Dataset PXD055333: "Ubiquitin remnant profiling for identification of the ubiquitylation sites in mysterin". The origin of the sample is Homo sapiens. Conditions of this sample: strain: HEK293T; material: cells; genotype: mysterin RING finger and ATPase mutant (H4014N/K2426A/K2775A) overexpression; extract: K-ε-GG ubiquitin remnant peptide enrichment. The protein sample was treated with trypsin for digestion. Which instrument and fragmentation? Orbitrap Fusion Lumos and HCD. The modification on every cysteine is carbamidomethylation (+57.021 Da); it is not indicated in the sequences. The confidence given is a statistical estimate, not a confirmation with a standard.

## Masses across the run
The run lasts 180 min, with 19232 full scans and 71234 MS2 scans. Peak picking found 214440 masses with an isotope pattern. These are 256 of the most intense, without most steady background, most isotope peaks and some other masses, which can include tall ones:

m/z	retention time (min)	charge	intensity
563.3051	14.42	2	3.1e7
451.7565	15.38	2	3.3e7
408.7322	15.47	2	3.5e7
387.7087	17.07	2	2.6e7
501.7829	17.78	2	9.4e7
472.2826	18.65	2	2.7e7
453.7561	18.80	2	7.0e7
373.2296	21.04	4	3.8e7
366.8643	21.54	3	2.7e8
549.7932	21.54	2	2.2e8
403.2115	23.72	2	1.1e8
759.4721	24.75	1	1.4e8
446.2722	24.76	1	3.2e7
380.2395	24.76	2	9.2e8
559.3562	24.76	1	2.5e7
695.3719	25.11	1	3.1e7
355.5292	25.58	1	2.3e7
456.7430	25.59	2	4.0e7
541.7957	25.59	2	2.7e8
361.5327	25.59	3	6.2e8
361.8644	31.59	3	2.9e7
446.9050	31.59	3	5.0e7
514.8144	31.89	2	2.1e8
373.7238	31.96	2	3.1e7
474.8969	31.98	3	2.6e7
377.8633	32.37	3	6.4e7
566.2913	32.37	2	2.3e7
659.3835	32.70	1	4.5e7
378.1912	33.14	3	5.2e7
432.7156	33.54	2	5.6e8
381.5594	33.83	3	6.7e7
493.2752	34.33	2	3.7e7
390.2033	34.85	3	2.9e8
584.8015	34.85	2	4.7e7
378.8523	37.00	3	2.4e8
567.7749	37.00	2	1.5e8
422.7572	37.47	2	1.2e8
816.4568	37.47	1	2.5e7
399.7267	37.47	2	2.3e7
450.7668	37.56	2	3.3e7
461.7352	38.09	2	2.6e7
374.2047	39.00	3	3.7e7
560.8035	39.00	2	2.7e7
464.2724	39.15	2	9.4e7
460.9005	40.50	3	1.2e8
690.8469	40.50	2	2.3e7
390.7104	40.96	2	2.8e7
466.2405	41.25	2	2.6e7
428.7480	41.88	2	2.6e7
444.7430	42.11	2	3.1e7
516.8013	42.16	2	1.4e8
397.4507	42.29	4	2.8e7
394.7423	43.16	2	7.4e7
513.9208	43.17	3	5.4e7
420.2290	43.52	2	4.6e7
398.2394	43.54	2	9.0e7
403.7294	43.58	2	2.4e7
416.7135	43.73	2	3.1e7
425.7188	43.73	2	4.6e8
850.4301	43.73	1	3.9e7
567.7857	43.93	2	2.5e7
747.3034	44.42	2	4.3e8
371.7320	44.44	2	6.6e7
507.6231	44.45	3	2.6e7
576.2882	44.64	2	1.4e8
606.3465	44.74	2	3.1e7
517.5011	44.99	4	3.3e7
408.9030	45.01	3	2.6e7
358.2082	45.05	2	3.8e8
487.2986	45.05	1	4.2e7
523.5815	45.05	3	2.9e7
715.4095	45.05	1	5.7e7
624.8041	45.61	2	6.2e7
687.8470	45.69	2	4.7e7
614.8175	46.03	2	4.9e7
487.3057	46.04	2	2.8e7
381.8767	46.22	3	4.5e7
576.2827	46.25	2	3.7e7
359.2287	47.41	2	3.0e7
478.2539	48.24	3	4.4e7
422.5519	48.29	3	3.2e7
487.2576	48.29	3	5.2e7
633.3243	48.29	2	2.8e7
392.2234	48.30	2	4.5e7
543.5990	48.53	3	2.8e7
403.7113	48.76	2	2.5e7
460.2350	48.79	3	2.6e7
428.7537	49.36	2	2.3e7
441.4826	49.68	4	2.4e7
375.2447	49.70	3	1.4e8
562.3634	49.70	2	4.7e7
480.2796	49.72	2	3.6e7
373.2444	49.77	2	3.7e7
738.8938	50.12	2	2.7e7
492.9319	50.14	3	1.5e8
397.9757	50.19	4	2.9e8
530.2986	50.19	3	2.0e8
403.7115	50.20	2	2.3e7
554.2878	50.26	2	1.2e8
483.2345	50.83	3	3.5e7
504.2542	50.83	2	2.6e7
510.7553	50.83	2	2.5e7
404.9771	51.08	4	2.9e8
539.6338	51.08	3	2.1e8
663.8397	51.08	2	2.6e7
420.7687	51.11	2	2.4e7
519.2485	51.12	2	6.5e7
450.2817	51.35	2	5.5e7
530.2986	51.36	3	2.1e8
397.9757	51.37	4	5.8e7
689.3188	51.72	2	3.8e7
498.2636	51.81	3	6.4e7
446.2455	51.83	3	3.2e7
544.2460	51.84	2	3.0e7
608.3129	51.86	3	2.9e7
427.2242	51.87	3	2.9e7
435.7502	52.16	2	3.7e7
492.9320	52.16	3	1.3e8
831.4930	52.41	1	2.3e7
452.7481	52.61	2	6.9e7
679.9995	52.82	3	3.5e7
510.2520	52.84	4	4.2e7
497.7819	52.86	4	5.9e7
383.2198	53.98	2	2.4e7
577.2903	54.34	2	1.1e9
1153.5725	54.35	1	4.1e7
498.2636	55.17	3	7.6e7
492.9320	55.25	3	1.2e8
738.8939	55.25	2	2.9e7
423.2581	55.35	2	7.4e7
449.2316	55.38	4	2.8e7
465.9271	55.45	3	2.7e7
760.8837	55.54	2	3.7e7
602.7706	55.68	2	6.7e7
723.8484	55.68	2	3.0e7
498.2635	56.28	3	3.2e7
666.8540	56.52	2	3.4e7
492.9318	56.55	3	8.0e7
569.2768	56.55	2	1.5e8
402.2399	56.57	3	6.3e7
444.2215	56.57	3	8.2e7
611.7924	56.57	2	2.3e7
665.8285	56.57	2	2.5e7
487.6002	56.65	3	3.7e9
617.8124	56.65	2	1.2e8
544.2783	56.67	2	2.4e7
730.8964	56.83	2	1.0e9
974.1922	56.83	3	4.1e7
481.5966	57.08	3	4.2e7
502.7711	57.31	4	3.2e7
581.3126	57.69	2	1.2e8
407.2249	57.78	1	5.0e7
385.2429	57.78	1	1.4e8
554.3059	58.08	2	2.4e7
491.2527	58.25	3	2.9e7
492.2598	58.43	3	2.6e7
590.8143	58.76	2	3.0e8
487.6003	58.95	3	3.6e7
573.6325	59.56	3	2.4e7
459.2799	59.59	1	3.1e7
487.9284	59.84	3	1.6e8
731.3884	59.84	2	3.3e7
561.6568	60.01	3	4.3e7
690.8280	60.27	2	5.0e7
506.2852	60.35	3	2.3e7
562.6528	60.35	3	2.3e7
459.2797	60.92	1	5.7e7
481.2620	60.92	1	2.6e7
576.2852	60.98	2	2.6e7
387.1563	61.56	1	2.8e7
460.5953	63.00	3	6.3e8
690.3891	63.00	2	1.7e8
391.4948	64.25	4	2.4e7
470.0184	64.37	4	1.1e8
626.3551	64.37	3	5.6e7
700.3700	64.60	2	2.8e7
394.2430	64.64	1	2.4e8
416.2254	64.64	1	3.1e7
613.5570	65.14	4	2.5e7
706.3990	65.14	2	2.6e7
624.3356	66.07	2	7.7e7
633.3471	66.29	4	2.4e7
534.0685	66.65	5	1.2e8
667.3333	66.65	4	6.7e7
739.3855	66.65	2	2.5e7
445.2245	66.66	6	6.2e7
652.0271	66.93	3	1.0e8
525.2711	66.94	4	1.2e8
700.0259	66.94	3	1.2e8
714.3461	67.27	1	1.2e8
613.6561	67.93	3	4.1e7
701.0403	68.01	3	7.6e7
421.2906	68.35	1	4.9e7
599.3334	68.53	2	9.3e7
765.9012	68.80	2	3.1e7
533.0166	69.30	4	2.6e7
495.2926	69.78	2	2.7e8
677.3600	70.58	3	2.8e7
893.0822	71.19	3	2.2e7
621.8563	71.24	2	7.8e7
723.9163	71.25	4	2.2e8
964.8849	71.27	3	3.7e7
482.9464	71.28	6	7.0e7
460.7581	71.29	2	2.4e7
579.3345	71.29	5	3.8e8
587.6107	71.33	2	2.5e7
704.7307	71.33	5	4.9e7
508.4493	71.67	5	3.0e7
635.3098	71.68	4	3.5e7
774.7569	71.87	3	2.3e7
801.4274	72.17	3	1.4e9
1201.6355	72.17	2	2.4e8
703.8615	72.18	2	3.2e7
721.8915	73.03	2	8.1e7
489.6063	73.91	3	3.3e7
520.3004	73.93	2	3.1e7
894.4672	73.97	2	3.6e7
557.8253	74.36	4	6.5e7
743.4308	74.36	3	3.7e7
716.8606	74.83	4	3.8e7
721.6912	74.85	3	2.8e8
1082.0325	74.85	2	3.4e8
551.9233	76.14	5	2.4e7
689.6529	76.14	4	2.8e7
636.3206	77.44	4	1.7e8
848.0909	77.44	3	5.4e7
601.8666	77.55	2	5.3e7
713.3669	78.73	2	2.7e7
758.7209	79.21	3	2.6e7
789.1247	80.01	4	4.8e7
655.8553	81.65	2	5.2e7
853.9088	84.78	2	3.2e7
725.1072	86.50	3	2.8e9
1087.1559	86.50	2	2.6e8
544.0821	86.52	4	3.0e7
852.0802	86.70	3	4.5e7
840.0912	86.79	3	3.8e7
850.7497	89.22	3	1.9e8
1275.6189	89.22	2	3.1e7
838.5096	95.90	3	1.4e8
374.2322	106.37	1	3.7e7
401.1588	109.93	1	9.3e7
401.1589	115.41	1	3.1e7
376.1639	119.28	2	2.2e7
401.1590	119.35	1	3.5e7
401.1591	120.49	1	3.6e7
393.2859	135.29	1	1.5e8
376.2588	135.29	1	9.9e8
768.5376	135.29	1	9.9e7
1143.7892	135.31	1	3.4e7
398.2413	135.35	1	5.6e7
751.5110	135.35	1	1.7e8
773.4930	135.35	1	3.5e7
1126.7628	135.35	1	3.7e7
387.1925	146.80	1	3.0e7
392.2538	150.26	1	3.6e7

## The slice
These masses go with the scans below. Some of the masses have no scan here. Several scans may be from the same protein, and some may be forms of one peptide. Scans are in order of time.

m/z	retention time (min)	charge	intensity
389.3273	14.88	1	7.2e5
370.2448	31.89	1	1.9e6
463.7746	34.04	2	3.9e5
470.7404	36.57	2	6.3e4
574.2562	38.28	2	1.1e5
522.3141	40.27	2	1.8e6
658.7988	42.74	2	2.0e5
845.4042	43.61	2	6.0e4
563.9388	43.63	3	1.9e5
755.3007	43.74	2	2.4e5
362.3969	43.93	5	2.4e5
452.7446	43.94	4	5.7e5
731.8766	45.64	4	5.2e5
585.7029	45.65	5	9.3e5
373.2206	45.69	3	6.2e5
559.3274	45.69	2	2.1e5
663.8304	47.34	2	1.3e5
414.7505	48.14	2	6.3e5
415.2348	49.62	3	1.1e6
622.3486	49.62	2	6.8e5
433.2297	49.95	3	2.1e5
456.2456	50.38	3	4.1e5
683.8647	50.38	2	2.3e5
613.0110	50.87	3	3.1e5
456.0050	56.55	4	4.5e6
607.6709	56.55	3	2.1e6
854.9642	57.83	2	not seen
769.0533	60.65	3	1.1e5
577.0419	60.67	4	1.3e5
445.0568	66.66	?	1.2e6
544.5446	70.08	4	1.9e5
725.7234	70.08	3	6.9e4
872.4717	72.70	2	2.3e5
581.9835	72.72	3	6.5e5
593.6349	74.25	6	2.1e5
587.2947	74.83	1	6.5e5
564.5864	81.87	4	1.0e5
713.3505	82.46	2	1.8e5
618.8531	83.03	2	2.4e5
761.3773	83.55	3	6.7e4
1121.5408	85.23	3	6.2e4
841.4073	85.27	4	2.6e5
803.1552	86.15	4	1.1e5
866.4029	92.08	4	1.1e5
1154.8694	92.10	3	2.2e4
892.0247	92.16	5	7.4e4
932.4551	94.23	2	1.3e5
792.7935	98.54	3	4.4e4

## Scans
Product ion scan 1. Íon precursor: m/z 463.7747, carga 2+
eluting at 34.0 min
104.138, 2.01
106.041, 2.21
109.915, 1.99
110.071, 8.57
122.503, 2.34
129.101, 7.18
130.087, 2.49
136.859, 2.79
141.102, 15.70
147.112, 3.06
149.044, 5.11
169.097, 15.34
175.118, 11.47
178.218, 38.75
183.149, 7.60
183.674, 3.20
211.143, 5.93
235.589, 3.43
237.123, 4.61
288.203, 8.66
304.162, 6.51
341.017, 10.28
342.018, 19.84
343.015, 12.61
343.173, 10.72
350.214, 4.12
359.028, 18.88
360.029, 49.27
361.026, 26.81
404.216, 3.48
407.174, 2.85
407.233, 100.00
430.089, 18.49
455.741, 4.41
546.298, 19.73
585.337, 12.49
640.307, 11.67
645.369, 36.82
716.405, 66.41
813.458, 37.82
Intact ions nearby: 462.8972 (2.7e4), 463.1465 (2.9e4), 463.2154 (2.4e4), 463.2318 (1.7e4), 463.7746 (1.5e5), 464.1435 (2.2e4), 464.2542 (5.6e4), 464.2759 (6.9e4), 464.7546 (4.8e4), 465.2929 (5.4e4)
Ion assignments: {"y1": 175.118, "y2": 304.162, "y3": 546.298, "y4": 645.369, "y5": 716.405, "y6": 813.458, "y6 2+": 407.233, "b2": 211.143, "a2": 183.149, "PA-CO internal": 141.102, "PA internal": 169.097}
Top hit: IPAVK[GG]ER, probability 0.99
From: Heat shock protein 105 kDa (HSPH1, Q92598)

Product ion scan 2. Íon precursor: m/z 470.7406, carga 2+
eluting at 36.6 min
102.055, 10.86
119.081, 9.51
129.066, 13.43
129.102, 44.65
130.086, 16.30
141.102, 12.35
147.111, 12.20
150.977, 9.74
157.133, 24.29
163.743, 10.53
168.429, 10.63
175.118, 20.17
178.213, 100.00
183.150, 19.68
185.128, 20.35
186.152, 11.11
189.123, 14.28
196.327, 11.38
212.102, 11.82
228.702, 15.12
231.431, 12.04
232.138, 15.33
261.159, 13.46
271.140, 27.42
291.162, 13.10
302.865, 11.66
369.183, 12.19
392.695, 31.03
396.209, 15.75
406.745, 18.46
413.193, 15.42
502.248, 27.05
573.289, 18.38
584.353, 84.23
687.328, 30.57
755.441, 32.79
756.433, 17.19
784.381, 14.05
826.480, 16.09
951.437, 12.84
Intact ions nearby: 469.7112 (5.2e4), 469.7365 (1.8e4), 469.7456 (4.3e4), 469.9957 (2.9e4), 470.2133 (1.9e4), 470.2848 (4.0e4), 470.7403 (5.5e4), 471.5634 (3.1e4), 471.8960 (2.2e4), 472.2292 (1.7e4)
Ion assignments: {"y1": 147.111, "y4": 502.248, "y5": 573.289, "y6": 687.328, "y7": 784.381, "y7 2+": 392.695, "y1-NH3": 130.086, "a2": 129.102, "immonium E": 102.055}
Top hit: VGPNAPEEK, probability 0.95
From: Fragile X messenger ribonucleoprotein 1 (FMR1, Q06787)

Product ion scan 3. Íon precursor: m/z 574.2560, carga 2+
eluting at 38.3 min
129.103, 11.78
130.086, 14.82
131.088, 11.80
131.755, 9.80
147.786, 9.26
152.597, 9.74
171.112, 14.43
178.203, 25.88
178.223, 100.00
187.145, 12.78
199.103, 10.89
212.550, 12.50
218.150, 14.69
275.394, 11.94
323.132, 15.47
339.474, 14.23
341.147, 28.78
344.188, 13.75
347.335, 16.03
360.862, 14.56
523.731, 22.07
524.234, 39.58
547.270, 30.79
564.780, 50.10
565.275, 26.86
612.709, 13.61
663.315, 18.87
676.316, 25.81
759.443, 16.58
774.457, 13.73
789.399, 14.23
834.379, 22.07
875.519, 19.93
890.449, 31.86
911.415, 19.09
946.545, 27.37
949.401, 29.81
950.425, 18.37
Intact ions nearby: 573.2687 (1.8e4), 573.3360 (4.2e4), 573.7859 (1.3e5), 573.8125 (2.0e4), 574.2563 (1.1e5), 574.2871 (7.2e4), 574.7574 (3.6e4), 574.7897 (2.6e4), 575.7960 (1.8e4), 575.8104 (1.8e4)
Ion assignments: {"y5": 663.315, "y7": 834.379, "y8": 949.401, "y9 2+": 523.731, "y1-H2O": 129.103, "y1-NH3": 130.086, "a2": 171.112}
Top hit: TPDGNLDQCK, probability 0.90
From: High affinity cationic amino acid transporter 1 (SLC7A1, P30825)

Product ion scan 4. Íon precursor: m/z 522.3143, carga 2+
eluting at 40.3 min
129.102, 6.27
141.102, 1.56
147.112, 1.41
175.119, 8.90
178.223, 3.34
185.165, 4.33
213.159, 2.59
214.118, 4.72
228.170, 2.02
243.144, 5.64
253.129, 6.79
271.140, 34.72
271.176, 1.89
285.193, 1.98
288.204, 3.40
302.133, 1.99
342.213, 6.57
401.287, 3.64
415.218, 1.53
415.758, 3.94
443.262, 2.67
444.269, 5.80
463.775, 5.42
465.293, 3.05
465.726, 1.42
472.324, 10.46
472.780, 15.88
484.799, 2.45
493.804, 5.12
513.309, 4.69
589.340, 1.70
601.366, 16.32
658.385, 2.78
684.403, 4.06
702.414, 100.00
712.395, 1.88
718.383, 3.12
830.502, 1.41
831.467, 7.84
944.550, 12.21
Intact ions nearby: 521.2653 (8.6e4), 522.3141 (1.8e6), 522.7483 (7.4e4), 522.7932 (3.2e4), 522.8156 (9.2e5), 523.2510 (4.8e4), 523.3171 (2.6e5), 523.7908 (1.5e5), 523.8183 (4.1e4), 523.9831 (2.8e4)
Ion assignments: {"y1": 175.119, "y2": 288.204, "y3": 401.287, "y4": 472.324, "y5": 601.366, "y6": 702.414, "y7": 944.550, "y7 2+": 472.780, "b2": 342.213, "b3": 443.262, "y2-NH3": 271.176, "y6-H2O": 684.403, "y7-H2O 2+": 463.775, "parent-H2O 2+": 513.309, "TEA internal": 302.133, "TEAL internal": 415.218}
Top hit: VK[GG]TEALIR, probability 0.99
From: PI-PLC X domain-containing protein 1 (PLCXD1, Q9NUJ7)

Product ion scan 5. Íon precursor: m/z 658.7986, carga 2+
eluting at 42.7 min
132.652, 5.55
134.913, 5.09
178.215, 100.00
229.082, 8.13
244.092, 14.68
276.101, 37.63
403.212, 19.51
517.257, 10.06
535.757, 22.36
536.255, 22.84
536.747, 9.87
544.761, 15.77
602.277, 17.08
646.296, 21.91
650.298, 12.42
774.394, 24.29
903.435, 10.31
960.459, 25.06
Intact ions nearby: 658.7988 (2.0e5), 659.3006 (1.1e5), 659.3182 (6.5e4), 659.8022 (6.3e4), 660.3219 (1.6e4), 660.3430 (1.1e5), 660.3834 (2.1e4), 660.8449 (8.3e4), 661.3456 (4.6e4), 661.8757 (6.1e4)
Ion assignments: {"y3": 403.212, "y4": 517.257, "y5": 646.296, "y6": 774.394, "y7": 903.435, "y8": 960.459, "y9 2+": 544.761, "y10 2+": 602.277, "b2": 229.082, "y9-H2O 2+": 535.757, "y9-NH3 2+": 536.255, "DQ internal": 244.092}
Top hit: [Acetyl]-ADQGEKENPMR, probability 0.99
From: a variant or close relative of Large ribosomal subunit protein uL5 (RPL11, P62913)

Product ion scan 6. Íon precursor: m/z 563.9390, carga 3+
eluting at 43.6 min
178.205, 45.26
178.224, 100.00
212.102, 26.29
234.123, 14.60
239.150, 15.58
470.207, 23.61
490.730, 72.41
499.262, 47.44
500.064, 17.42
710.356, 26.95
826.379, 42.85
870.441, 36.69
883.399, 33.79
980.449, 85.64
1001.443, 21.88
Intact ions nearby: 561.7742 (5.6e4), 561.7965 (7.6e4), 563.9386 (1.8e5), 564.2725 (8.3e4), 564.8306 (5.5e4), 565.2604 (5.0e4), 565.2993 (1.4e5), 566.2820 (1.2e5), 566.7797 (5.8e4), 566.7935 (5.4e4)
Ion assignments: {"y3": 470.207, "y6": 826.379, "y7": 883.399, "y8": 980.449, "y8 2+": 490.730, "b3": 499.262, "b5": 710.356, "PN internal": 212.102}
Top hit: K[GG]QQPNPGNELCYK, probability 0.90
From: Tubulin--tyrosine ligase-like protein 12 (TTLL12, Q14166)

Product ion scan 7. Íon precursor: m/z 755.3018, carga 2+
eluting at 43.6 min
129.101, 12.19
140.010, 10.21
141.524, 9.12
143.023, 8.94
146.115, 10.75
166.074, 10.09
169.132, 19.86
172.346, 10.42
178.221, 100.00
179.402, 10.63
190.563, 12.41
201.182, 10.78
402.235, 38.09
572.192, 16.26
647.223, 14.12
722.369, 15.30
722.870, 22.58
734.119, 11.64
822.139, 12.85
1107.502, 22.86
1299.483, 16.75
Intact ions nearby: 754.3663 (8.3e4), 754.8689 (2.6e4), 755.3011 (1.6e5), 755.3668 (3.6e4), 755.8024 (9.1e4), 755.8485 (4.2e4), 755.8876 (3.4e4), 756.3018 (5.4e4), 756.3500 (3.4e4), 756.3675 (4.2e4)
Ion assignments: none
Top hit: unknown

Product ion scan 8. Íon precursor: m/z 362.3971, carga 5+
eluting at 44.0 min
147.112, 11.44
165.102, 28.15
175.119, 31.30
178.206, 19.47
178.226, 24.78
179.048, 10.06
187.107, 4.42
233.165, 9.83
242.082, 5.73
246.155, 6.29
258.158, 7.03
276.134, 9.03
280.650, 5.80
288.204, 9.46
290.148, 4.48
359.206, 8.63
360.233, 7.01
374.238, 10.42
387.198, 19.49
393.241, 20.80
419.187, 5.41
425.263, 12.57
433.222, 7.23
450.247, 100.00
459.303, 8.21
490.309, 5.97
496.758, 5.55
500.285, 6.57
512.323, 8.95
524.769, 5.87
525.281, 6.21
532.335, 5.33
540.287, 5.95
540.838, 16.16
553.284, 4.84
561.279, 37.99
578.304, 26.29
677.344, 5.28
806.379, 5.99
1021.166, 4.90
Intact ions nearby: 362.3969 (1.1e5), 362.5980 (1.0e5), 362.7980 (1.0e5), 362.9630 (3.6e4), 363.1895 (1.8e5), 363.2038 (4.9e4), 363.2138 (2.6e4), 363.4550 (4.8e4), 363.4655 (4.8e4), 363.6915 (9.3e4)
Ion assignments: {"y1": 175.119, "y2": 288.204, "y3": 425.263, "y4": 540.287, "y5": 677.344, "y6": 806.379, "y7 2+": 524.769, "b2": 258.158, "b3": 387.198, "b4": 500.285, "a3": 359.206}
Top hit: RTELFLK[GG]EHDHLR, probability 0.99
From: Golgi SNAP receptor complex member 1 (GOSR1, O95249)

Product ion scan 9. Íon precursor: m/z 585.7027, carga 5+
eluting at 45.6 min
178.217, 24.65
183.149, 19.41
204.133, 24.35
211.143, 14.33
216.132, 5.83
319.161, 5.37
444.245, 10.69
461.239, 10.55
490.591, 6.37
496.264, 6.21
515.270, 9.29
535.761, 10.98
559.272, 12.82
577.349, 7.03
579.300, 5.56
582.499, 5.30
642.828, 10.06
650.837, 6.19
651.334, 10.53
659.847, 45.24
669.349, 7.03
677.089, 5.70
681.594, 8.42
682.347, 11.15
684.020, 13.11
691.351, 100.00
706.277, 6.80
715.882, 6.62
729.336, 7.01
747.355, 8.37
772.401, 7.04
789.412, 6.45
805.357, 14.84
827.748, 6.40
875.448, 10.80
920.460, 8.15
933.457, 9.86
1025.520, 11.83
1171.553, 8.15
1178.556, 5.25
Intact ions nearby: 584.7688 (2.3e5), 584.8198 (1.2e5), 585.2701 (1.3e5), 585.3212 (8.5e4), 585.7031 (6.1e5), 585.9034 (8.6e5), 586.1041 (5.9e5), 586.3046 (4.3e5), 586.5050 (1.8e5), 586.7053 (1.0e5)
Ion assignments: {"y2": 204.133, "y3": 319.161, "y7": 805.357, "y8": 933.457, "y9 2+": 535.761, "y10": 1171.553, "y11 2+": 642.828, "y12 2+": 691.351, "y12 3+": 461.239, "y15 2+": 920.460, "y17 2+": 1025.520, "y17 3+": 684.020, "y20 3+": 789.412, "y21 3+": 827.748, "b2": 216.132, "b4": 444.245, "b5": 559.272, "b7": 747.355, "b8": 875.448, "b12 2+": 651.334, "b13 2+": 772.401, "b13 3+": 515.270, "y12-H2O 2+": 682.347, "b7-H2O": 729.336, "PL-CO internal": 183.149, "PL internal": 211.143, "PITHK internal": 577.349}
Top hit: KSDLDTSKPLSEK[GG]PITHKVEEEDGK, probability 0.99
From: Solute carrier family 12 member 2 (SLC12A2, P55011)

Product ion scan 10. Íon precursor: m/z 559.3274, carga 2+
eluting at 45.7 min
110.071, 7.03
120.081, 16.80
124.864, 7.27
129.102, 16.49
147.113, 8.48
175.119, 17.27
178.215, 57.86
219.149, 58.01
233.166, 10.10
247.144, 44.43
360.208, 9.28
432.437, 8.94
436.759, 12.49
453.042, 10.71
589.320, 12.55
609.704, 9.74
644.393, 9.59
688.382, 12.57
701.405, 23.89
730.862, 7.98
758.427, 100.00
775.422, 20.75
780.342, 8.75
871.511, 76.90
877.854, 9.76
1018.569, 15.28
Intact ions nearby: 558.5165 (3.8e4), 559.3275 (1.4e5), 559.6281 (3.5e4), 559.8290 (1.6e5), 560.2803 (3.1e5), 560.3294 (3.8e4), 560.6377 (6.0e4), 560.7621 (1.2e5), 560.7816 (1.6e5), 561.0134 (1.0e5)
Ion assignments: {"y1": 175.119, "y5": 701.405, "y6": 758.427, "y7": 871.511, "b2": 247.144, "a2": 219.149, "immonium F": 120.081}
Top hit: VFIGGK[GG]INR, probability 0.99
From: Solute carrier family 12 member 2 (SLC12A2, P55011)

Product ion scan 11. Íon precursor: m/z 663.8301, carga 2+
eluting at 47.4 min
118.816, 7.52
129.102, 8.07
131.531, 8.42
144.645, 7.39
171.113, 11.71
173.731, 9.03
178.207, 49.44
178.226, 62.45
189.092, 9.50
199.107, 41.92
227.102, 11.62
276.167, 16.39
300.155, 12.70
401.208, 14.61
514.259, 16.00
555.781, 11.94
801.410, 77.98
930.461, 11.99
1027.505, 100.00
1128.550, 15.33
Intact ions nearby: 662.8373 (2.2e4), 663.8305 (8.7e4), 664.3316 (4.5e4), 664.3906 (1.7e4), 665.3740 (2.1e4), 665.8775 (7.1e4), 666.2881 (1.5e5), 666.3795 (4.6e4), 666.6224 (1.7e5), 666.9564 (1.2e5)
Ion assignments: {"y2": 276.167, "y7": 801.410, "y7 2+": 401.208, "y9": 1027.505, "y9 2+": 514.259, "y10": 1128.550, "b2": 199.107, "b3": 300.155, "a2": 171.113, "PE internal": 227.102}
Top hit: TPTPEPAEVETR, probability 0.90
From: Nuclear receptor-binding protein (NRBP1, Q9UHY1)

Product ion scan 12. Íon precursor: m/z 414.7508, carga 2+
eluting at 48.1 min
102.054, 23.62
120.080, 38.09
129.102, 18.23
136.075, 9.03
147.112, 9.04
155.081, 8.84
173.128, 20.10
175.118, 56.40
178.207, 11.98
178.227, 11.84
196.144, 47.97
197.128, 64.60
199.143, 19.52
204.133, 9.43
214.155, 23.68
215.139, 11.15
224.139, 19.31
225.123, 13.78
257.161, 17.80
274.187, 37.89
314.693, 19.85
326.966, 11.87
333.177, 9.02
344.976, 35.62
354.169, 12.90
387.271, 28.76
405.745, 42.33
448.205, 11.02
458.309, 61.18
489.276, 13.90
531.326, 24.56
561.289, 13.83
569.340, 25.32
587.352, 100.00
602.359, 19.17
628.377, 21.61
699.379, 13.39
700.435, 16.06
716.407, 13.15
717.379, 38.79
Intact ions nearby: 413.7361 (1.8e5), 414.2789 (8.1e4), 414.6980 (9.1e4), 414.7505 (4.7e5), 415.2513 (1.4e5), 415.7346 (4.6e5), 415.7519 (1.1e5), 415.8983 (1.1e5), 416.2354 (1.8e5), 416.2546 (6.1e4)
Ion assignments: {"y1": 175.118, "y2": 274.187, "y3": 387.271, "y4": 458.309, "y5": 587.352, "y6": 700.435, "y2-NH3": 257.161, "y5-H2O": 569.340, "b2-H2O": 224.139, "b2-NH3": 225.123, "b3-NH3": 354.169, "a2": 214.155, "parent-H2O 2+": 405.745, "immonium E": 102.054}
Top hit: QLEAIVR, probability 0.98
From: DNA replication licensing factor MCM5 (MCM5, P33992)

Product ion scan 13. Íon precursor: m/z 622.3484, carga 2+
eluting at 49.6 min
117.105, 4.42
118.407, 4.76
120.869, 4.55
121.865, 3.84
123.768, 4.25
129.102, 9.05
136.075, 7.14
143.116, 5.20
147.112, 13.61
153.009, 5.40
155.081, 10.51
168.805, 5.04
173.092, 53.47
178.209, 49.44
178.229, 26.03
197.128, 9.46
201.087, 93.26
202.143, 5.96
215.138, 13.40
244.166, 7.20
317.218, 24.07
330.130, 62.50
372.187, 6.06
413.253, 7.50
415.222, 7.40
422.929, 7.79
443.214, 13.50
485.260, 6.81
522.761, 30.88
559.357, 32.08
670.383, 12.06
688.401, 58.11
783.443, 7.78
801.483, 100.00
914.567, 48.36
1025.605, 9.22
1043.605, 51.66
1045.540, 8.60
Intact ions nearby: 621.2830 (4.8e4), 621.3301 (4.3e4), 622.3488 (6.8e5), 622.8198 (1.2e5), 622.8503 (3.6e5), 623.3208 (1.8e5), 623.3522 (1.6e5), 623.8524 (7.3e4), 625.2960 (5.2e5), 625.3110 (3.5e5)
Ion assignments: {"y1": 147.112, "y3": 317.218, "y4": 559.357, "y5": 688.401, "y6": 801.483, "y7": 914.567, "y8": 1043.605, "b2": 201.087, "b3": 330.130, "b4": 443.214, "y1-H2O": 129.102, "y5-H2O": 670.383, "y8-H2O": 1025.605, "a2": 173.092, "a4": 415.222, "EK[GG] internal": 372.187, "K[GG]GL internal": 413.253, "EEIL internal": 485.260}
Top hit: AEEILEK[GG]GLK, probability 0.99
From: Large ribosomal subunit protein uL5 (RPL11, P62913)

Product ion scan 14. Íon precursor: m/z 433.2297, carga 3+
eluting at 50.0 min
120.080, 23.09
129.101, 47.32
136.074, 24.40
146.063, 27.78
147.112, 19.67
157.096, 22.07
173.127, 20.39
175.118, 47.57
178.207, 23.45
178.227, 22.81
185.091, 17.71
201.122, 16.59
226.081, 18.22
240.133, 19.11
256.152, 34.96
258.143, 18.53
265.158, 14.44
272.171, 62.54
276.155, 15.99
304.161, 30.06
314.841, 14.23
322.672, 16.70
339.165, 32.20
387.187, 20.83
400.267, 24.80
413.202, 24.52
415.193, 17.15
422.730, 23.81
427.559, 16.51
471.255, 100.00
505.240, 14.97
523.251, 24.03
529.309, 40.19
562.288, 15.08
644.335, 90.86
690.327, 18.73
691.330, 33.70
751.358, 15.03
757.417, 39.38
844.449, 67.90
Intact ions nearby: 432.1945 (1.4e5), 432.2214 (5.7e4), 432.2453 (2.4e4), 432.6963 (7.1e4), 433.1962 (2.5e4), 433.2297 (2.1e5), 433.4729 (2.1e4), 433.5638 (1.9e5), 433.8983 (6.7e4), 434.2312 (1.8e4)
Ion assignments: {"y1": 175.118, "y2": 272.171, "y3": 400.267, "y4": 529.309, "y4 2+": 265.158, "y5": 644.335, "y5 2+": 322.672, "y6": 757.417, "y7": 844.449, "y7 2+": 422.730, "y8 2+": 471.255, "b10 2+": 562.288, "y4-H2O 2+": 256.152, "b2-H2O": 226.081, "b3-H2O": 339.165, "b5-H2O": 523.251, "b7-H2O": 751.358, "b9-NH3 2+": 505.240, "parent-NH3 3+": 427.559, "PS-CO internal": 157.096, "SL-CO internal": 173.127, "PS internal": 185.091, "SL internal": 201.122, "EK-H2O internal": 240.133, "EK internal": 258.143, "DLPS internal": 413.202}
Top hit: QDLPSLDEKPR, probability 0.99
From: Heat shock protein 105 kDa (HSPH1, Q92598)

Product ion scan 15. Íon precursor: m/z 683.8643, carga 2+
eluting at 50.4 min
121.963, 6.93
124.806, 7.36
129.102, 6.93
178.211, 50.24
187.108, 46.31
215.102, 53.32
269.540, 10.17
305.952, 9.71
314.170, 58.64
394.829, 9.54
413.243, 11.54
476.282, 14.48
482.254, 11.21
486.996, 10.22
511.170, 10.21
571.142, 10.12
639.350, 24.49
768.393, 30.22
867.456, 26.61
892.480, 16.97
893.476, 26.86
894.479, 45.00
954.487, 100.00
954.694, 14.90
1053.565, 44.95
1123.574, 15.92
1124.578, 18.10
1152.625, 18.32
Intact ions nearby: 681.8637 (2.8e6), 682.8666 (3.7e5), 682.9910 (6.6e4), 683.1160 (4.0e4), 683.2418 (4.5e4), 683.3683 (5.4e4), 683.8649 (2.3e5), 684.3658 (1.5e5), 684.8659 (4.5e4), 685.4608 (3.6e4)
Ion assignments: {"y3": 476.282, "y4": 639.350, "y5": 768.393, "y6": 867.456, "y7": 954.487, "y8": 1053.565, "y9": 1152.625, "b2": 215.102, "b3": 314.170, "b4": 413.243, "y1-H2O": 129.102, "a2": 187.108}
Top hit: DVVVSVEYSK[GG]K, probability 0.98
From: Solute carrier family 12 member 2 (SLC12A2, P55011)

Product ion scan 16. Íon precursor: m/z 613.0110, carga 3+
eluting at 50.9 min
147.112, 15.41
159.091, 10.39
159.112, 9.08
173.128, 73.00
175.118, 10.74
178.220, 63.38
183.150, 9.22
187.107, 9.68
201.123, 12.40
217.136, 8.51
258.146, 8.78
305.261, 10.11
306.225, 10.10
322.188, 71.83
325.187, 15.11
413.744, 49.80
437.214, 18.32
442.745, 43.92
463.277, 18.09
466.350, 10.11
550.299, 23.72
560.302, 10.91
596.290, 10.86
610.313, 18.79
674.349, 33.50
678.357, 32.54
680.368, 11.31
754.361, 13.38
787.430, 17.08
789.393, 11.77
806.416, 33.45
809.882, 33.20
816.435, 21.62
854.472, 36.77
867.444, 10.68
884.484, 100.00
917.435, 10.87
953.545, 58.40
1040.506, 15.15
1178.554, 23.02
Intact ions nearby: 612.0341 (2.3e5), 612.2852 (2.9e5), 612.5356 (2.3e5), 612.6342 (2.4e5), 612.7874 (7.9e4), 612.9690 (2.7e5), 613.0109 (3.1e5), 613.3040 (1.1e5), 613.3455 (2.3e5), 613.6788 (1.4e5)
Ion assignments: {"y1": 147.112, "y5": 560.302, "y6": 674.349, "y7": 787.430, "y8": 884.484, "y8 2+": 442.745, "b7": 854.472, "b8": 953.545, "y2-NH3": 258.146, "PLN internal": 325.187}
Top hit: K[GG]ESKGPIVPLNVADQK, probability 0.70; or KESK[GG]GPIVPLNVADQK, probability 0.20
Localization is not certain.
From: Solute carrier family 12 member 2 (SLC12A2, P55011)

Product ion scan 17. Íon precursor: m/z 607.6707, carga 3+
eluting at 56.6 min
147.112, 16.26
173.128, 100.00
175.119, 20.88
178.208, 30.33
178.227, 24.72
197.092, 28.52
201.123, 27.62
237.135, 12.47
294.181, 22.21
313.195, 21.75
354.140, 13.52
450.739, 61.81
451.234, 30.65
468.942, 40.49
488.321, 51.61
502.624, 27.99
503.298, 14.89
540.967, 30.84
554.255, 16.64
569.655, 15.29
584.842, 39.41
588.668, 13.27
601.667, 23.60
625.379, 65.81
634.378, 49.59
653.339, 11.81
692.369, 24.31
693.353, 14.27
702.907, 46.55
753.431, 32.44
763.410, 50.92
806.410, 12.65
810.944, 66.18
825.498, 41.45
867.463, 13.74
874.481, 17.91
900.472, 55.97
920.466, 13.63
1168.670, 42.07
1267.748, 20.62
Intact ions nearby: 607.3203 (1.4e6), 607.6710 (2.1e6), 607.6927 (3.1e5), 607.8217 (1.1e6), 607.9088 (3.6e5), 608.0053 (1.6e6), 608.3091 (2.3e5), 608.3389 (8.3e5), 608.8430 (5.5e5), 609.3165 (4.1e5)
Ion assignments: {"y1": 175.119, "y4": 488.321, "y5": 625.379, "y5 2+": 313.195, "y7": 825.498, "y9": 1168.670, "y9 2+": 584.842, "y10": 1267.748, "y10 2+": 634.378, "y11 2+": 702.907, "y12 2+": 753.431, "y12 3+": 502.624, "y13 2+": 810.944, "y13 3+": 540.967, "b2": 201.123, "b5": 554.255, "a2": 173.128, "parent-H2O 3+": 601.667, "HV internal": 237.135, "DTH internal": 354.140}
Top hit: SLDTHVTK[GG]SLHSIIR, probability 0.99
From: Tubulin--tyrosine ligase-like protein 12 (TTLL12, Q14166)

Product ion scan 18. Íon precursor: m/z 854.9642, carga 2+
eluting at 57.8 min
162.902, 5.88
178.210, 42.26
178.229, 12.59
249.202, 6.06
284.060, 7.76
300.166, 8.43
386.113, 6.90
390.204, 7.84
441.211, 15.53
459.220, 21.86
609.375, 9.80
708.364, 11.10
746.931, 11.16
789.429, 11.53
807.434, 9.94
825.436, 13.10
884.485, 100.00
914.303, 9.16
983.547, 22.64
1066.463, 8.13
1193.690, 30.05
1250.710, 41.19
Ion assignments: {"y3": 390.204, "y8": 884.485, "y9": 983.547, "y11": 1193.690, "y12": 1250.710, "y13 2+": 746.931, "b3": 459.220, "b7": 825.436, "b3-H2O": 441.211, "b6-H2O": 708.364, "b7-H2O": 807.434, "K[GG]G internal": 300.166}
Top hit: ESK[GG]GPIVPLNVADQK, probability 0.90
From: Solute carrier family 12 member 2 (SLC12A2, P55011)

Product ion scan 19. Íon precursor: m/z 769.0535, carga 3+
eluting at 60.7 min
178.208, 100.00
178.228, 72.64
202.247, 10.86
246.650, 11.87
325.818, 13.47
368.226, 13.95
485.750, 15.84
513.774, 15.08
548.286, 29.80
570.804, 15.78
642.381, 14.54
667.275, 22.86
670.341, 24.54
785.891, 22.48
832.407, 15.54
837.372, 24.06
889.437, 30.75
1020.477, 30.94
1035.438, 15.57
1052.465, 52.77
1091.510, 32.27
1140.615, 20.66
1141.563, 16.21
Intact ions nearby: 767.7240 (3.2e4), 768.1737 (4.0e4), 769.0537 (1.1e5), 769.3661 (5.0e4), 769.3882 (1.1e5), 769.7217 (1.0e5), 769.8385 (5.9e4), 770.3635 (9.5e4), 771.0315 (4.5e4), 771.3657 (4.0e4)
Ion assignments: {"y6": 667.275, "y8": 837.372, "y10": 1052.465, "b6": 670.341, "b9": 1140.615, "b9 2+": 570.804, "y10-NH3": 1035.438}
Top hit: SRTPLDK[GG]DLINTGICESSGK, probability 0.90
From: E3 ubiquitin-protein ligase HERC2 (HERC2, O95714)

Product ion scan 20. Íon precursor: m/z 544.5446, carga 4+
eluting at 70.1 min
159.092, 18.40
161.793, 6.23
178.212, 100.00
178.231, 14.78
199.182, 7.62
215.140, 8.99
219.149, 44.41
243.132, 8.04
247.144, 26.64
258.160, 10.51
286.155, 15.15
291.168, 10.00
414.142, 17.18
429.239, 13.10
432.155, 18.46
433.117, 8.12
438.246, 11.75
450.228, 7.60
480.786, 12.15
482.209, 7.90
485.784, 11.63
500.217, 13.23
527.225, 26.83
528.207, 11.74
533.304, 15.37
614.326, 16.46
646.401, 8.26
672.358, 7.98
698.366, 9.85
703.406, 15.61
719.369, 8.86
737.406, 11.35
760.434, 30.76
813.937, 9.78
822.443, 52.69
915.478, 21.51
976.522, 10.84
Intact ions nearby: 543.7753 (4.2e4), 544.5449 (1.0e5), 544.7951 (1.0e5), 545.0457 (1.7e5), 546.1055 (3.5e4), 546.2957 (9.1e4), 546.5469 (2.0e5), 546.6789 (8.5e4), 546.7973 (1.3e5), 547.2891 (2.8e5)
Ion assignments: {"y3": 291.168, "y4": 533.304, "y5": 646.401, "y6": 703.406, "y7": 760.434, "y15 2+": 822.443, "y16 2+": 915.478, "b2": 247.144, "y15-NH3 2+": 813.937, "a2": 219.149, "VW-CO internal": 258.160, "VW internal": 286.155, "immonium W": 159.092}
Top hit: VFVWGLNDKDQLGGLK[GG]GSK, probability 0.90
From: E3 ubiquitin-protein ligase HERC2 (HERC2, O95714)

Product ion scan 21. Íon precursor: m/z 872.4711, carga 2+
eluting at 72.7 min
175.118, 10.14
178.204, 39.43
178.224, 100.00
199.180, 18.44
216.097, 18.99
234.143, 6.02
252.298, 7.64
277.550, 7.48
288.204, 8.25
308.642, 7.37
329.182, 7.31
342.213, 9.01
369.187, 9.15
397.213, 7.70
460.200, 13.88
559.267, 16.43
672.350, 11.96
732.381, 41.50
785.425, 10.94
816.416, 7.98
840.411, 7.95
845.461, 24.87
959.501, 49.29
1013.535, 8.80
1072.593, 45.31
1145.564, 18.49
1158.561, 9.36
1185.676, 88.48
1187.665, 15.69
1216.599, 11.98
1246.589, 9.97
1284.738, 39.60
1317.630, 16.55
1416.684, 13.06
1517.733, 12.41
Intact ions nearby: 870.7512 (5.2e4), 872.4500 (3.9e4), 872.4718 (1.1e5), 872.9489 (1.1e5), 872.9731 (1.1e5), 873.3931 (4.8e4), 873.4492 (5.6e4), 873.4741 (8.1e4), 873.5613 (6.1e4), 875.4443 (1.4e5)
Ion assignments: {"y1": 175.118, "y2": 288.204, "y6": 732.381, "y7": 845.461, "y8": 959.501, "y9": 1072.593, "y10": 1185.676, "y11": 1284.738, "b3": 460.200, "b4": 559.267, "b5": 672.350, "b6": 785.425, "K[GG]V internal": 342.213}
Top hit: GCK[GG]VLLNIGQQMLR, probability 0.99
From: High affinity cationic amino acid transporter 1 (SLC7A1, P30825)

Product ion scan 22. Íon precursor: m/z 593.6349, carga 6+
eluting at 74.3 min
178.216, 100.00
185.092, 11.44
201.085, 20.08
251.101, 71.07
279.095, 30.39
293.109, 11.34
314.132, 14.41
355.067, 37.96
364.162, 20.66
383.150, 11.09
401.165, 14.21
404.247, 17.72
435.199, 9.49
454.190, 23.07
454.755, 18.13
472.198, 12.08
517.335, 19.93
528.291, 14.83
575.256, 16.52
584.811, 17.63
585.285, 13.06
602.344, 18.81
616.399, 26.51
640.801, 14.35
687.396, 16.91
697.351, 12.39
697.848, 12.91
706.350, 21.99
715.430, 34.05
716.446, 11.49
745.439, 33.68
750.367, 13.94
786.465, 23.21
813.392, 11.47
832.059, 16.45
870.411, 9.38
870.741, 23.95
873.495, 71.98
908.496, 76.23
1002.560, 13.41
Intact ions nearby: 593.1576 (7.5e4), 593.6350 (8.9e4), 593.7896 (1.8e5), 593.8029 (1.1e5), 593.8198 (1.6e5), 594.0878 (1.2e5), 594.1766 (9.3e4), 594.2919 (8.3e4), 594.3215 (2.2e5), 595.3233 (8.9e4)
Ion assignments: none
Top hit: no peptide assigned

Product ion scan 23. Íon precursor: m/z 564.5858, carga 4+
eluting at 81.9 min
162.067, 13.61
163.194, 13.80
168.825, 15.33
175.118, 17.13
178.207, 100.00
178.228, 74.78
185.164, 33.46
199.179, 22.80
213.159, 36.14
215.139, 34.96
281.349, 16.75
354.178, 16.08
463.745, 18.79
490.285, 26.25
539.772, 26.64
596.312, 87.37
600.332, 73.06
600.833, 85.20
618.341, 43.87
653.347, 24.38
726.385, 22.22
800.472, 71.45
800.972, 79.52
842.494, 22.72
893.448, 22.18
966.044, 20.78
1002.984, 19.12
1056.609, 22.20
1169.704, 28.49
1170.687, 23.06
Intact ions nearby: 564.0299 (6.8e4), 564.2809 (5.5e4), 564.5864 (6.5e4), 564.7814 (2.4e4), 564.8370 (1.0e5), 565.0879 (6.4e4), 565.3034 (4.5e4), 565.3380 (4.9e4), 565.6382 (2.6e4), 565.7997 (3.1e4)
Ion assignments: {"y1": 175.118, "y8": 1056.609, "y9": 1169.704, "y13 2+": 800.472, "b2": 213.159, "a2": 185.164, "y13 2+ M+1": 800.972}
Top hit: VLLQTTPPHVIGQLDK[GG]LIR, probability 0.90
From: Zinc transporter 6 (SLC30A6, Q6NXT4)

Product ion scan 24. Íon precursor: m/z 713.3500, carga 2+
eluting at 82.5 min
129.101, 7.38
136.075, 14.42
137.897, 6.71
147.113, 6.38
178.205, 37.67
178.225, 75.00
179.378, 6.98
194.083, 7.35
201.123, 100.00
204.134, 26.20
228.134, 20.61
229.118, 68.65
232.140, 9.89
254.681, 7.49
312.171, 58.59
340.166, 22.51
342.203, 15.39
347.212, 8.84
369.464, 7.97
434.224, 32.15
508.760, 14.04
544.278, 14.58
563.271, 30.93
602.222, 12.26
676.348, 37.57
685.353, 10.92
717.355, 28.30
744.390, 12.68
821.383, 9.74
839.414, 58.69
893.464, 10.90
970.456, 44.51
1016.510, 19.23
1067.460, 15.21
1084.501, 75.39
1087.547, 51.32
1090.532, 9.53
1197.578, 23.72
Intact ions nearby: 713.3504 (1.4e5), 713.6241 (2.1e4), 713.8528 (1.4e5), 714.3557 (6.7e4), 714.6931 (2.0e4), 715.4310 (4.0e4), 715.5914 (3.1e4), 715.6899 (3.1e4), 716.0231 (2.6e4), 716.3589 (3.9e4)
Ion assignments: {"y1": 147.113, "y2": 204.134, "y4": 434.224, "y5": 563.271, "y6": 676.348, "y7": 839.414, "y8": 970.456, "y9": 1084.501, "y10": 1197.578, "b2": 229.118, "b3": 342.203, "y1-H2O": 129.101, "y9-NH3": 1067.460, "a2": 201.123, "LN internal": 228.134, "immonium Y": 136.075}
Top hit: DLLNMYIETEGK, probability 0.99
From: Heat shock protein 105 kDa (HSPH1, Q92598)

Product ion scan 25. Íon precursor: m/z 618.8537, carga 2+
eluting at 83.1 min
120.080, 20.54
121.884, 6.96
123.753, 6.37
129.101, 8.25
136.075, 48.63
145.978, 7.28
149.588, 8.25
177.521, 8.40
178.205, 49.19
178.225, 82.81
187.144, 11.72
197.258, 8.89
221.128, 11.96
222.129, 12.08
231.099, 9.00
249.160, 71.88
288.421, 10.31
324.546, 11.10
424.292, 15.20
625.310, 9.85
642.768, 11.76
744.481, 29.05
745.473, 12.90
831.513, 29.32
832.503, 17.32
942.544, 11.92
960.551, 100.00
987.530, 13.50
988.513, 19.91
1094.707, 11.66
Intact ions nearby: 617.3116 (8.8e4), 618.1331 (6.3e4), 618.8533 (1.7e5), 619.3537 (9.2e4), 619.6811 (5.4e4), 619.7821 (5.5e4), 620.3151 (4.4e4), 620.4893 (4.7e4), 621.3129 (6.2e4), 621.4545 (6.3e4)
Ion assignments: {"y6": 744.481, "y7": 831.513, "y8": 960.551, "y8-H2O": 942.544, "a2": 249.160, "immonium F": 120.080, "immonium Y": 136.075}
Top hit: YIESPVLFLR, probability 0.80
From: Tubulin--tyrosine ligase-like protein 12 (TTLL12, Q14166), if the peptide is right

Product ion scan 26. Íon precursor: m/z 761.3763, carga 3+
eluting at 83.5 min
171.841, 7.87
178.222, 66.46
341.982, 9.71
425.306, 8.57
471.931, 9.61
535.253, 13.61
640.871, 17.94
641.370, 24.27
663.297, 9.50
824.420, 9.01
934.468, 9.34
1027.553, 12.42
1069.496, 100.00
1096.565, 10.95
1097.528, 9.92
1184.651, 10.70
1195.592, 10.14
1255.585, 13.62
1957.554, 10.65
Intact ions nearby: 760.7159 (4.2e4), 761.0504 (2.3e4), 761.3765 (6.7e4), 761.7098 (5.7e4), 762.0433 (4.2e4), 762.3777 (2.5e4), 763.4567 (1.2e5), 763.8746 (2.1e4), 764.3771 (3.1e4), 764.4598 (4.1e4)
Ion assignments: {"y9": 1069.496, "y9 2+": 535.253, "y11": 1255.585, "b9-H2O": 1096.565, "b9-NH3": 1097.528, "b10-H2O": 1195.592}
Top hit: K[GG]PVTDCVISVPSFFTDAER, probability 0.60
From: Heat shock protein 105 kDa (HSPH1, Q92598), if the peptide is right

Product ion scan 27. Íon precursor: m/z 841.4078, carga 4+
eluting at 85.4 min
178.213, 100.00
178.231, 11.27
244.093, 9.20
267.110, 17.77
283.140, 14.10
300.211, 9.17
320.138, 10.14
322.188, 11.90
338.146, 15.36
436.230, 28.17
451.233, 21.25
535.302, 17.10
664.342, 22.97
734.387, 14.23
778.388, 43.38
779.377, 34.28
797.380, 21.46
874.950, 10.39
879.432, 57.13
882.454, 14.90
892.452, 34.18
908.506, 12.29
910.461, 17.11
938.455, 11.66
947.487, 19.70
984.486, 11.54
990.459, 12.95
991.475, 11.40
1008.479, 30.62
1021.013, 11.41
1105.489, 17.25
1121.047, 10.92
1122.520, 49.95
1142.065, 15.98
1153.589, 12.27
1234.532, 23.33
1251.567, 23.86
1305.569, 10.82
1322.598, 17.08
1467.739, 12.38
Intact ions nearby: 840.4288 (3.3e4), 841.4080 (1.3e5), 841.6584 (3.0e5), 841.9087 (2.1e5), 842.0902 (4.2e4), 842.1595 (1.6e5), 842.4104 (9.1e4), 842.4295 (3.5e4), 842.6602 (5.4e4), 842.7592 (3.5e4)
Ion assignments: {"y2": 322.188, "y3": 436.230, "y4": 535.302, "y5": 664.342, "y6": 778.388, "y7": 879.432, "y8": 1008.479, "y9": 1122.520, "y10": 1251.567, "y11": 1322.598, "b2": 267.110, "b3": 338.146, "b4": 451.233, "b8": 797.380, "b9": 910.461, "b13 2+": 734.387, "b18 2+": 947.487, "b19 2+": 1021.013, "b21 2+": 1121.047, "y8-H2O": 990.459, "y9-NH3": 1105.489, "y10-NH3": 1234.532, "y11-NH3": 1305.569, "b3-H2O": 320.138, "b8-H2O": 779.377, "b9-H2O": 892.452, "b17-NH3 2+": 874.950, "EN internal": 244.093, "PGQ internal": 283.140}
Top hit: EHALTSGTIK[GG]AMLSGPGQFAENETNEVNFR, probability 0.98
From: Elongin-C (ELOC, Q15369)

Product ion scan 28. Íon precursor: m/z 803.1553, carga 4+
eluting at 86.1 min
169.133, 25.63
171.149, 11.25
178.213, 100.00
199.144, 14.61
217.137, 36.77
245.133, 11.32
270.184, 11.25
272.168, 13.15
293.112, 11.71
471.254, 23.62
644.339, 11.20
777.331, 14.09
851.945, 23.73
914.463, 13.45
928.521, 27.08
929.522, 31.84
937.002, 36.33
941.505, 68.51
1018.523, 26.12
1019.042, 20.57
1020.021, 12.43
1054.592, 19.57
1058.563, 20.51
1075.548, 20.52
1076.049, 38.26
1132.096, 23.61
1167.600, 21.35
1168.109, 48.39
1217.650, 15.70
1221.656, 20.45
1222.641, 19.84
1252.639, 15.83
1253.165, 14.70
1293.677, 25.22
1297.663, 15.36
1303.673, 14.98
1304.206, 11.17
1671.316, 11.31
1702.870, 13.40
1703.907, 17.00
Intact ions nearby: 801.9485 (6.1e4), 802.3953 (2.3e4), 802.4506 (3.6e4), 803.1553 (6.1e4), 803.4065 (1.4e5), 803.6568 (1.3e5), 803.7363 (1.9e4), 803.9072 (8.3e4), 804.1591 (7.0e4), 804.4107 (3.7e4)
Against scan 14, the neutral mass is about 1911.92 Da heavier. Recurring here: that scan's y2, y5 and y8 2+.
Ion assignments: {"y2": 272.168, "y5": 644.339, "y8": 941.505, "y8 2+": 471.254, "y9": 1054.592, "y11": 1297.663, "y13": 1702.870, "y13 2+": 851.945, "y15 2+": 937.002, "y16 2+": 1018.523, "y17 2+": 1075.548, "y18 2+": 1132.096, "y19 2+": 1167.600, "y21 2+": 1252.639, "b2": 245.133, "b7": 777.331, "a2": 217.137, "y17 2+ M+1": 1076.049, "y19 2+ M+1": 1168.109}
Top hit: LMNDMTAVALNYGIYK[GG]QDLPSLDEKPR, probability 0.99
From: Heat shock protein 105 kDa (HSPH1, Q92598)

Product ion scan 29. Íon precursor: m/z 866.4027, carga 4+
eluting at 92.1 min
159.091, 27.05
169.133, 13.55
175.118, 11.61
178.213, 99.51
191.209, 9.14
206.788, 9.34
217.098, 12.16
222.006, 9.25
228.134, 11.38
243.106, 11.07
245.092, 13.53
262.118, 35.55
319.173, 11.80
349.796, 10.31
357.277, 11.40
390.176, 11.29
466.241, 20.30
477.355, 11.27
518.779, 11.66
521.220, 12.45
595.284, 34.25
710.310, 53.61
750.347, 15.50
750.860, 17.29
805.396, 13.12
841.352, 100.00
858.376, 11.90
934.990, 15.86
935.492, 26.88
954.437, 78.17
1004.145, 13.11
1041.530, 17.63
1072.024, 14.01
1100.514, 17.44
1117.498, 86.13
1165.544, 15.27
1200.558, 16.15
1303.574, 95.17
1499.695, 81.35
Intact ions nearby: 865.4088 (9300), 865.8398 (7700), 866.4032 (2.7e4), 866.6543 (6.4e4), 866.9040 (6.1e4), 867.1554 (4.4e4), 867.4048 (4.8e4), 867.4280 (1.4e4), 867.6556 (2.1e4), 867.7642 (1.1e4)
Ion assignments: {"y1": 175.118, "y3": 319.173, "y4": 466.241, "y5": 595.284, "y6": 710.310, "y7": 841.352, "y8": 954.437, "y9": 1117.498, "y10": 1303.574, "y12": 1499.695, "y12 2+": 750.347, "b2": 262.118, "b3": 390.176, "b2-NH3": 245.092, "immonium W": 159.091}
Top hit: FNQTYQLAHGTAEEK[GG]MPVWYIMDEFGSR, probability 0.90
From: Tubulin--tyrosine ligase-like protein 12 (TTLL12, Q14166)

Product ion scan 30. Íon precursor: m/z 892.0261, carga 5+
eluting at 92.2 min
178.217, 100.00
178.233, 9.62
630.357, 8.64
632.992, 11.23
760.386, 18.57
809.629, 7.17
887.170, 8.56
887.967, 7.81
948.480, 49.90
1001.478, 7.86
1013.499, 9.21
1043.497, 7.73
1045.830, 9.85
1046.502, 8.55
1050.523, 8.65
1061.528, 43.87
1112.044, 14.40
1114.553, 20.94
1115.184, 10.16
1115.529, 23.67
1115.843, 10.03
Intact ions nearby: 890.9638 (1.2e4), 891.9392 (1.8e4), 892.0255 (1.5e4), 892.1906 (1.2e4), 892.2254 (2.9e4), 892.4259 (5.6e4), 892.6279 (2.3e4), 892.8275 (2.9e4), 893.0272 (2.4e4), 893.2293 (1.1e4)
Ion assignments: {"y16 2+": 948.480, "y18 2+": 1061.528, "y19 2+": 1112.044, "b5": 760.386, "b8": 1114.553}
Top hit: K[GG]CMLLPWAPTDMLDLSSCTPEPPAEHYQAILEENKEK, probability 0.60
From: Tubulin--tyrosine ligase-like protein 12 (TTLL12, Q14166), if the peptide is right

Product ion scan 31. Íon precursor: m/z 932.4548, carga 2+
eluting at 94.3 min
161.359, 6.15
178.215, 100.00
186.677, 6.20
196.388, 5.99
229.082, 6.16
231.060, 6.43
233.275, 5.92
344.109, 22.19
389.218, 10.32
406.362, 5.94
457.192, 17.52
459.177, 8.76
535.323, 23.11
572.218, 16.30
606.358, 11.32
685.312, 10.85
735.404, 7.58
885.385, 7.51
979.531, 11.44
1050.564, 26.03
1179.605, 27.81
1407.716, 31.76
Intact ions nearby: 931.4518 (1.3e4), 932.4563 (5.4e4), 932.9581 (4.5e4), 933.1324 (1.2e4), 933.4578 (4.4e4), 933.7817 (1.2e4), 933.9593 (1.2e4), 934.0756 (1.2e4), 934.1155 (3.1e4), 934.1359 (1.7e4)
Ion assignments: {"y4": 535.323, "y5": 606.358, "y6": 735.404, "y8": 979.531, "y9": 1050.564, "y10": 1179.605, "y12": 1407.716, "b2": 229.082, "b3": 344.109, "b4": 457.192, "b5": 572.218, "b6": 685.312, "b8": 885.385, "DD internal": 231.060, "PYK internal": 389.218}
Top hit: [Acetyl]-ADDIDIEAMLEAPYKK, probability 0.99
From: RNA-binding protein 39 (RBM39, Q14498)

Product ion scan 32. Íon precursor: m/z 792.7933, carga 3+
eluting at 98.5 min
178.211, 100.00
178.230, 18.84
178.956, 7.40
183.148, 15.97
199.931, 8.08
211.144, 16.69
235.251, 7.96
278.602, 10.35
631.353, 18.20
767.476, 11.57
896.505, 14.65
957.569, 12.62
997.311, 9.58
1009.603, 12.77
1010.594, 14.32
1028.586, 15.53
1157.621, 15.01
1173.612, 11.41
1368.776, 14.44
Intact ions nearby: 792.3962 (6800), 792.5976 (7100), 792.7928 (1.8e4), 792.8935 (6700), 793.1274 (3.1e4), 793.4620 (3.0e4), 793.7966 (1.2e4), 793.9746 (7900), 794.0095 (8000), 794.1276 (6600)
Ion assignments: {"y5": 631.353, "y9": 1028.586, "y10": 1157.621, "b6": 767.476, "b7": 896.505, "b8": 1009.603}
Top hit: IK[GG]VVNVELPIEANLVWQLGK, probability 0.90
From: Heat shock protein 105 kDa (HSPH1, Q92598)

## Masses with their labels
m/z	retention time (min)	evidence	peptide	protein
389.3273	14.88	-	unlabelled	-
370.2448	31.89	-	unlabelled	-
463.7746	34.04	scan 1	IPAVK[GG]ER	HSPH1
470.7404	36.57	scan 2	VGPNAPEEK	FMR1
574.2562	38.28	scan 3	TPDGNLDQCK	SLC7A1
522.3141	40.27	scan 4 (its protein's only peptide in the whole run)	VK[GG]TEALIR	PLCXD1 (rests on one peptide)
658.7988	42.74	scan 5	[Acetyl]-ADQGEKENPMR	a variant or close relative of RPL11
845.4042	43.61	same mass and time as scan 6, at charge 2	K[GG]QQPNPGNELCYK	TTLL12
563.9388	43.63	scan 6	K[GG]QQPNPGNELCYK	TTLL12
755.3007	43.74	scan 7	unlabelled	-
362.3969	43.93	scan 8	RTELFLK[GG]EHDHLR	GOSR1
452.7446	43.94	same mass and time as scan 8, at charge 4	RTELFLK[GG]EHDHLR	GOSR1
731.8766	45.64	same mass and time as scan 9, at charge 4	KSDLDTSKPLSEK[GG]PITHKVEEEDGK	SLC12A2
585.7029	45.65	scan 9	KSDLDTSKPLSEK[GG]PITHKVEEEDGK	SLC12A2
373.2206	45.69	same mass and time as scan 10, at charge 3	VFIGGK[GG]INR	SLC12A2
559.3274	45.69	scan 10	VFIGGK[GG]INR	SLC12A2
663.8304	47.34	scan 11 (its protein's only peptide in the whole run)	TPTPEPAEVETR	NRBP1 (rests on one peptide)
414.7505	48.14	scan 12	QLEAIVR	MCM5
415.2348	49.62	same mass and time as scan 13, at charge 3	AEEILEK[GG]GLK	RPL11
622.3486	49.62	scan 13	AEEILEK[GG]GLK	RPL11
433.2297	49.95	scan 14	QDLPSLDEKPR	HSPH1
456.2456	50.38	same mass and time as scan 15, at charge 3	DVVVSVEYSK[GG]K	SLC12A2
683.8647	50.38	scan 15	DVVVSVEYSK[GG]K	SLC12A2
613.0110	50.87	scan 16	K[GG]ESKGPIVPLNVADQK (site uncertain)	SLC12A2
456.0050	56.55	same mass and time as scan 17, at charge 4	SLDTHVTK[GG]SLHSIIR	TTLL12
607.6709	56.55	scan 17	SLDTHVTK[GG]SLHSIIR	TTLL12
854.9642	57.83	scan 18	ESK[GG]GPIVPLNVADQK	SLC12A2
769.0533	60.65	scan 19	SRTPLDK[GG]DLINTGICESSGK	HERC2
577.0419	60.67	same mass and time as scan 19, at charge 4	SRTPLDK[GG]DLINTGICESSGK	HERC2
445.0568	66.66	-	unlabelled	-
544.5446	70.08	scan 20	VFVWGLNDKDQLGGLK[GG]GSK	HERC2
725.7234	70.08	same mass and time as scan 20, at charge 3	VFVWGLNDKDQLGGLK[GG]GSK	HERC2
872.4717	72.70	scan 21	GCK[GG]VLLNIGQQMLR	SLC7A1
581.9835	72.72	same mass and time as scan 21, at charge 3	GCK[GG]VLLNIGQQMLR	SLC7A1
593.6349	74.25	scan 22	unlabelled	-
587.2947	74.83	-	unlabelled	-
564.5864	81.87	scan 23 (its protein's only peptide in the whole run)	VLLQTTPPHVIGQLDK[GG]LIR	SLC30A6 (rests on one peptide)
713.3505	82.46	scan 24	DLLNMYIETEGK	HSPH1
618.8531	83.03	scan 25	YIESPVLFLR (uncertain)	TTLL12, if the peptide is right
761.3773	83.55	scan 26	K[GG]PVTDCVISVPSFFTDAER (uncertain)	HSPH1, if the peptide is right
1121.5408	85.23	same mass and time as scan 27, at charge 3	EHALTSGTIK[GG]AMLSGPGQFAENETNEVNFR	ELOC
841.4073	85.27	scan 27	EHALTSGTIK[GG]AMLSGPGQFAENETNEVNFR	ELOC
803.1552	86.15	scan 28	LMNDMTAVALNYGIYK[GG]QDLPSLDEKPR	HSPH1
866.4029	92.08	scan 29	FNQTYQLAHGTAEEK[GG]MPVWYIMDEFGSR	TTLL12
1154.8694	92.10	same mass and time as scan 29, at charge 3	FNQTYQLAHGTAEEK[GG]MPVWYIMDEFGSR	TTLL12
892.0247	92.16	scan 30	K[GG]CMLLPWAPTDMLDLSSCTPEPPAEHYQAILEENKEK (uncertain)	TTLL12, if the peptide is right
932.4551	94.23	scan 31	[Acetyl]-ADDIDIEAMLEAPYKK	RBM39
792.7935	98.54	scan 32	IK[GG]VVNVELPIEANLVWQLGK	HSPH1

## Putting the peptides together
- Scans 1, 14, 24, 28 and 32: 5 peptides of Heat shock protein 105 kDa (HSPH1, Q92598). These scans cover residues 170-196, 347-353 and 589-620 of its 858 residues. Scan 26 may belong here too.
- Scans 3 and 21: 2 peptides of High affinity cationic amino acid transporter 1 (SLC7A1, P30825). These scans cover residues 2-15 and 620-629 of its 629 residues.
- Scans 5 and 13: 2 peptides of Large ribosomal subunit protein uL5 (RPL11, P62913) or of its close relatives.
- Scans 6, 17 and 29: 3 peptides of Tubulin--tyrosine ligase-like protein 12 (TTLL12, Q14166). These scans cover residues 88-100, 173-200 and 426-440 of its 644 residues. Scans 25 and 30 may belong here too.
- Scans 9, 10, 15, 16 and 18: 5 peptides of Solute carrier family 12 member 2 (SLC12A2, P55011). These scans cover residues 949-983, 992-1007 and 1056-1064 of its 1212 residues.
- Scans 19 and 20: 2 peptides of E3 ubiquitin-protein ligase HERC2 (HERC2, O95714). These scans cover residues 984-1003 and 2961-2979 of its 4834 residues.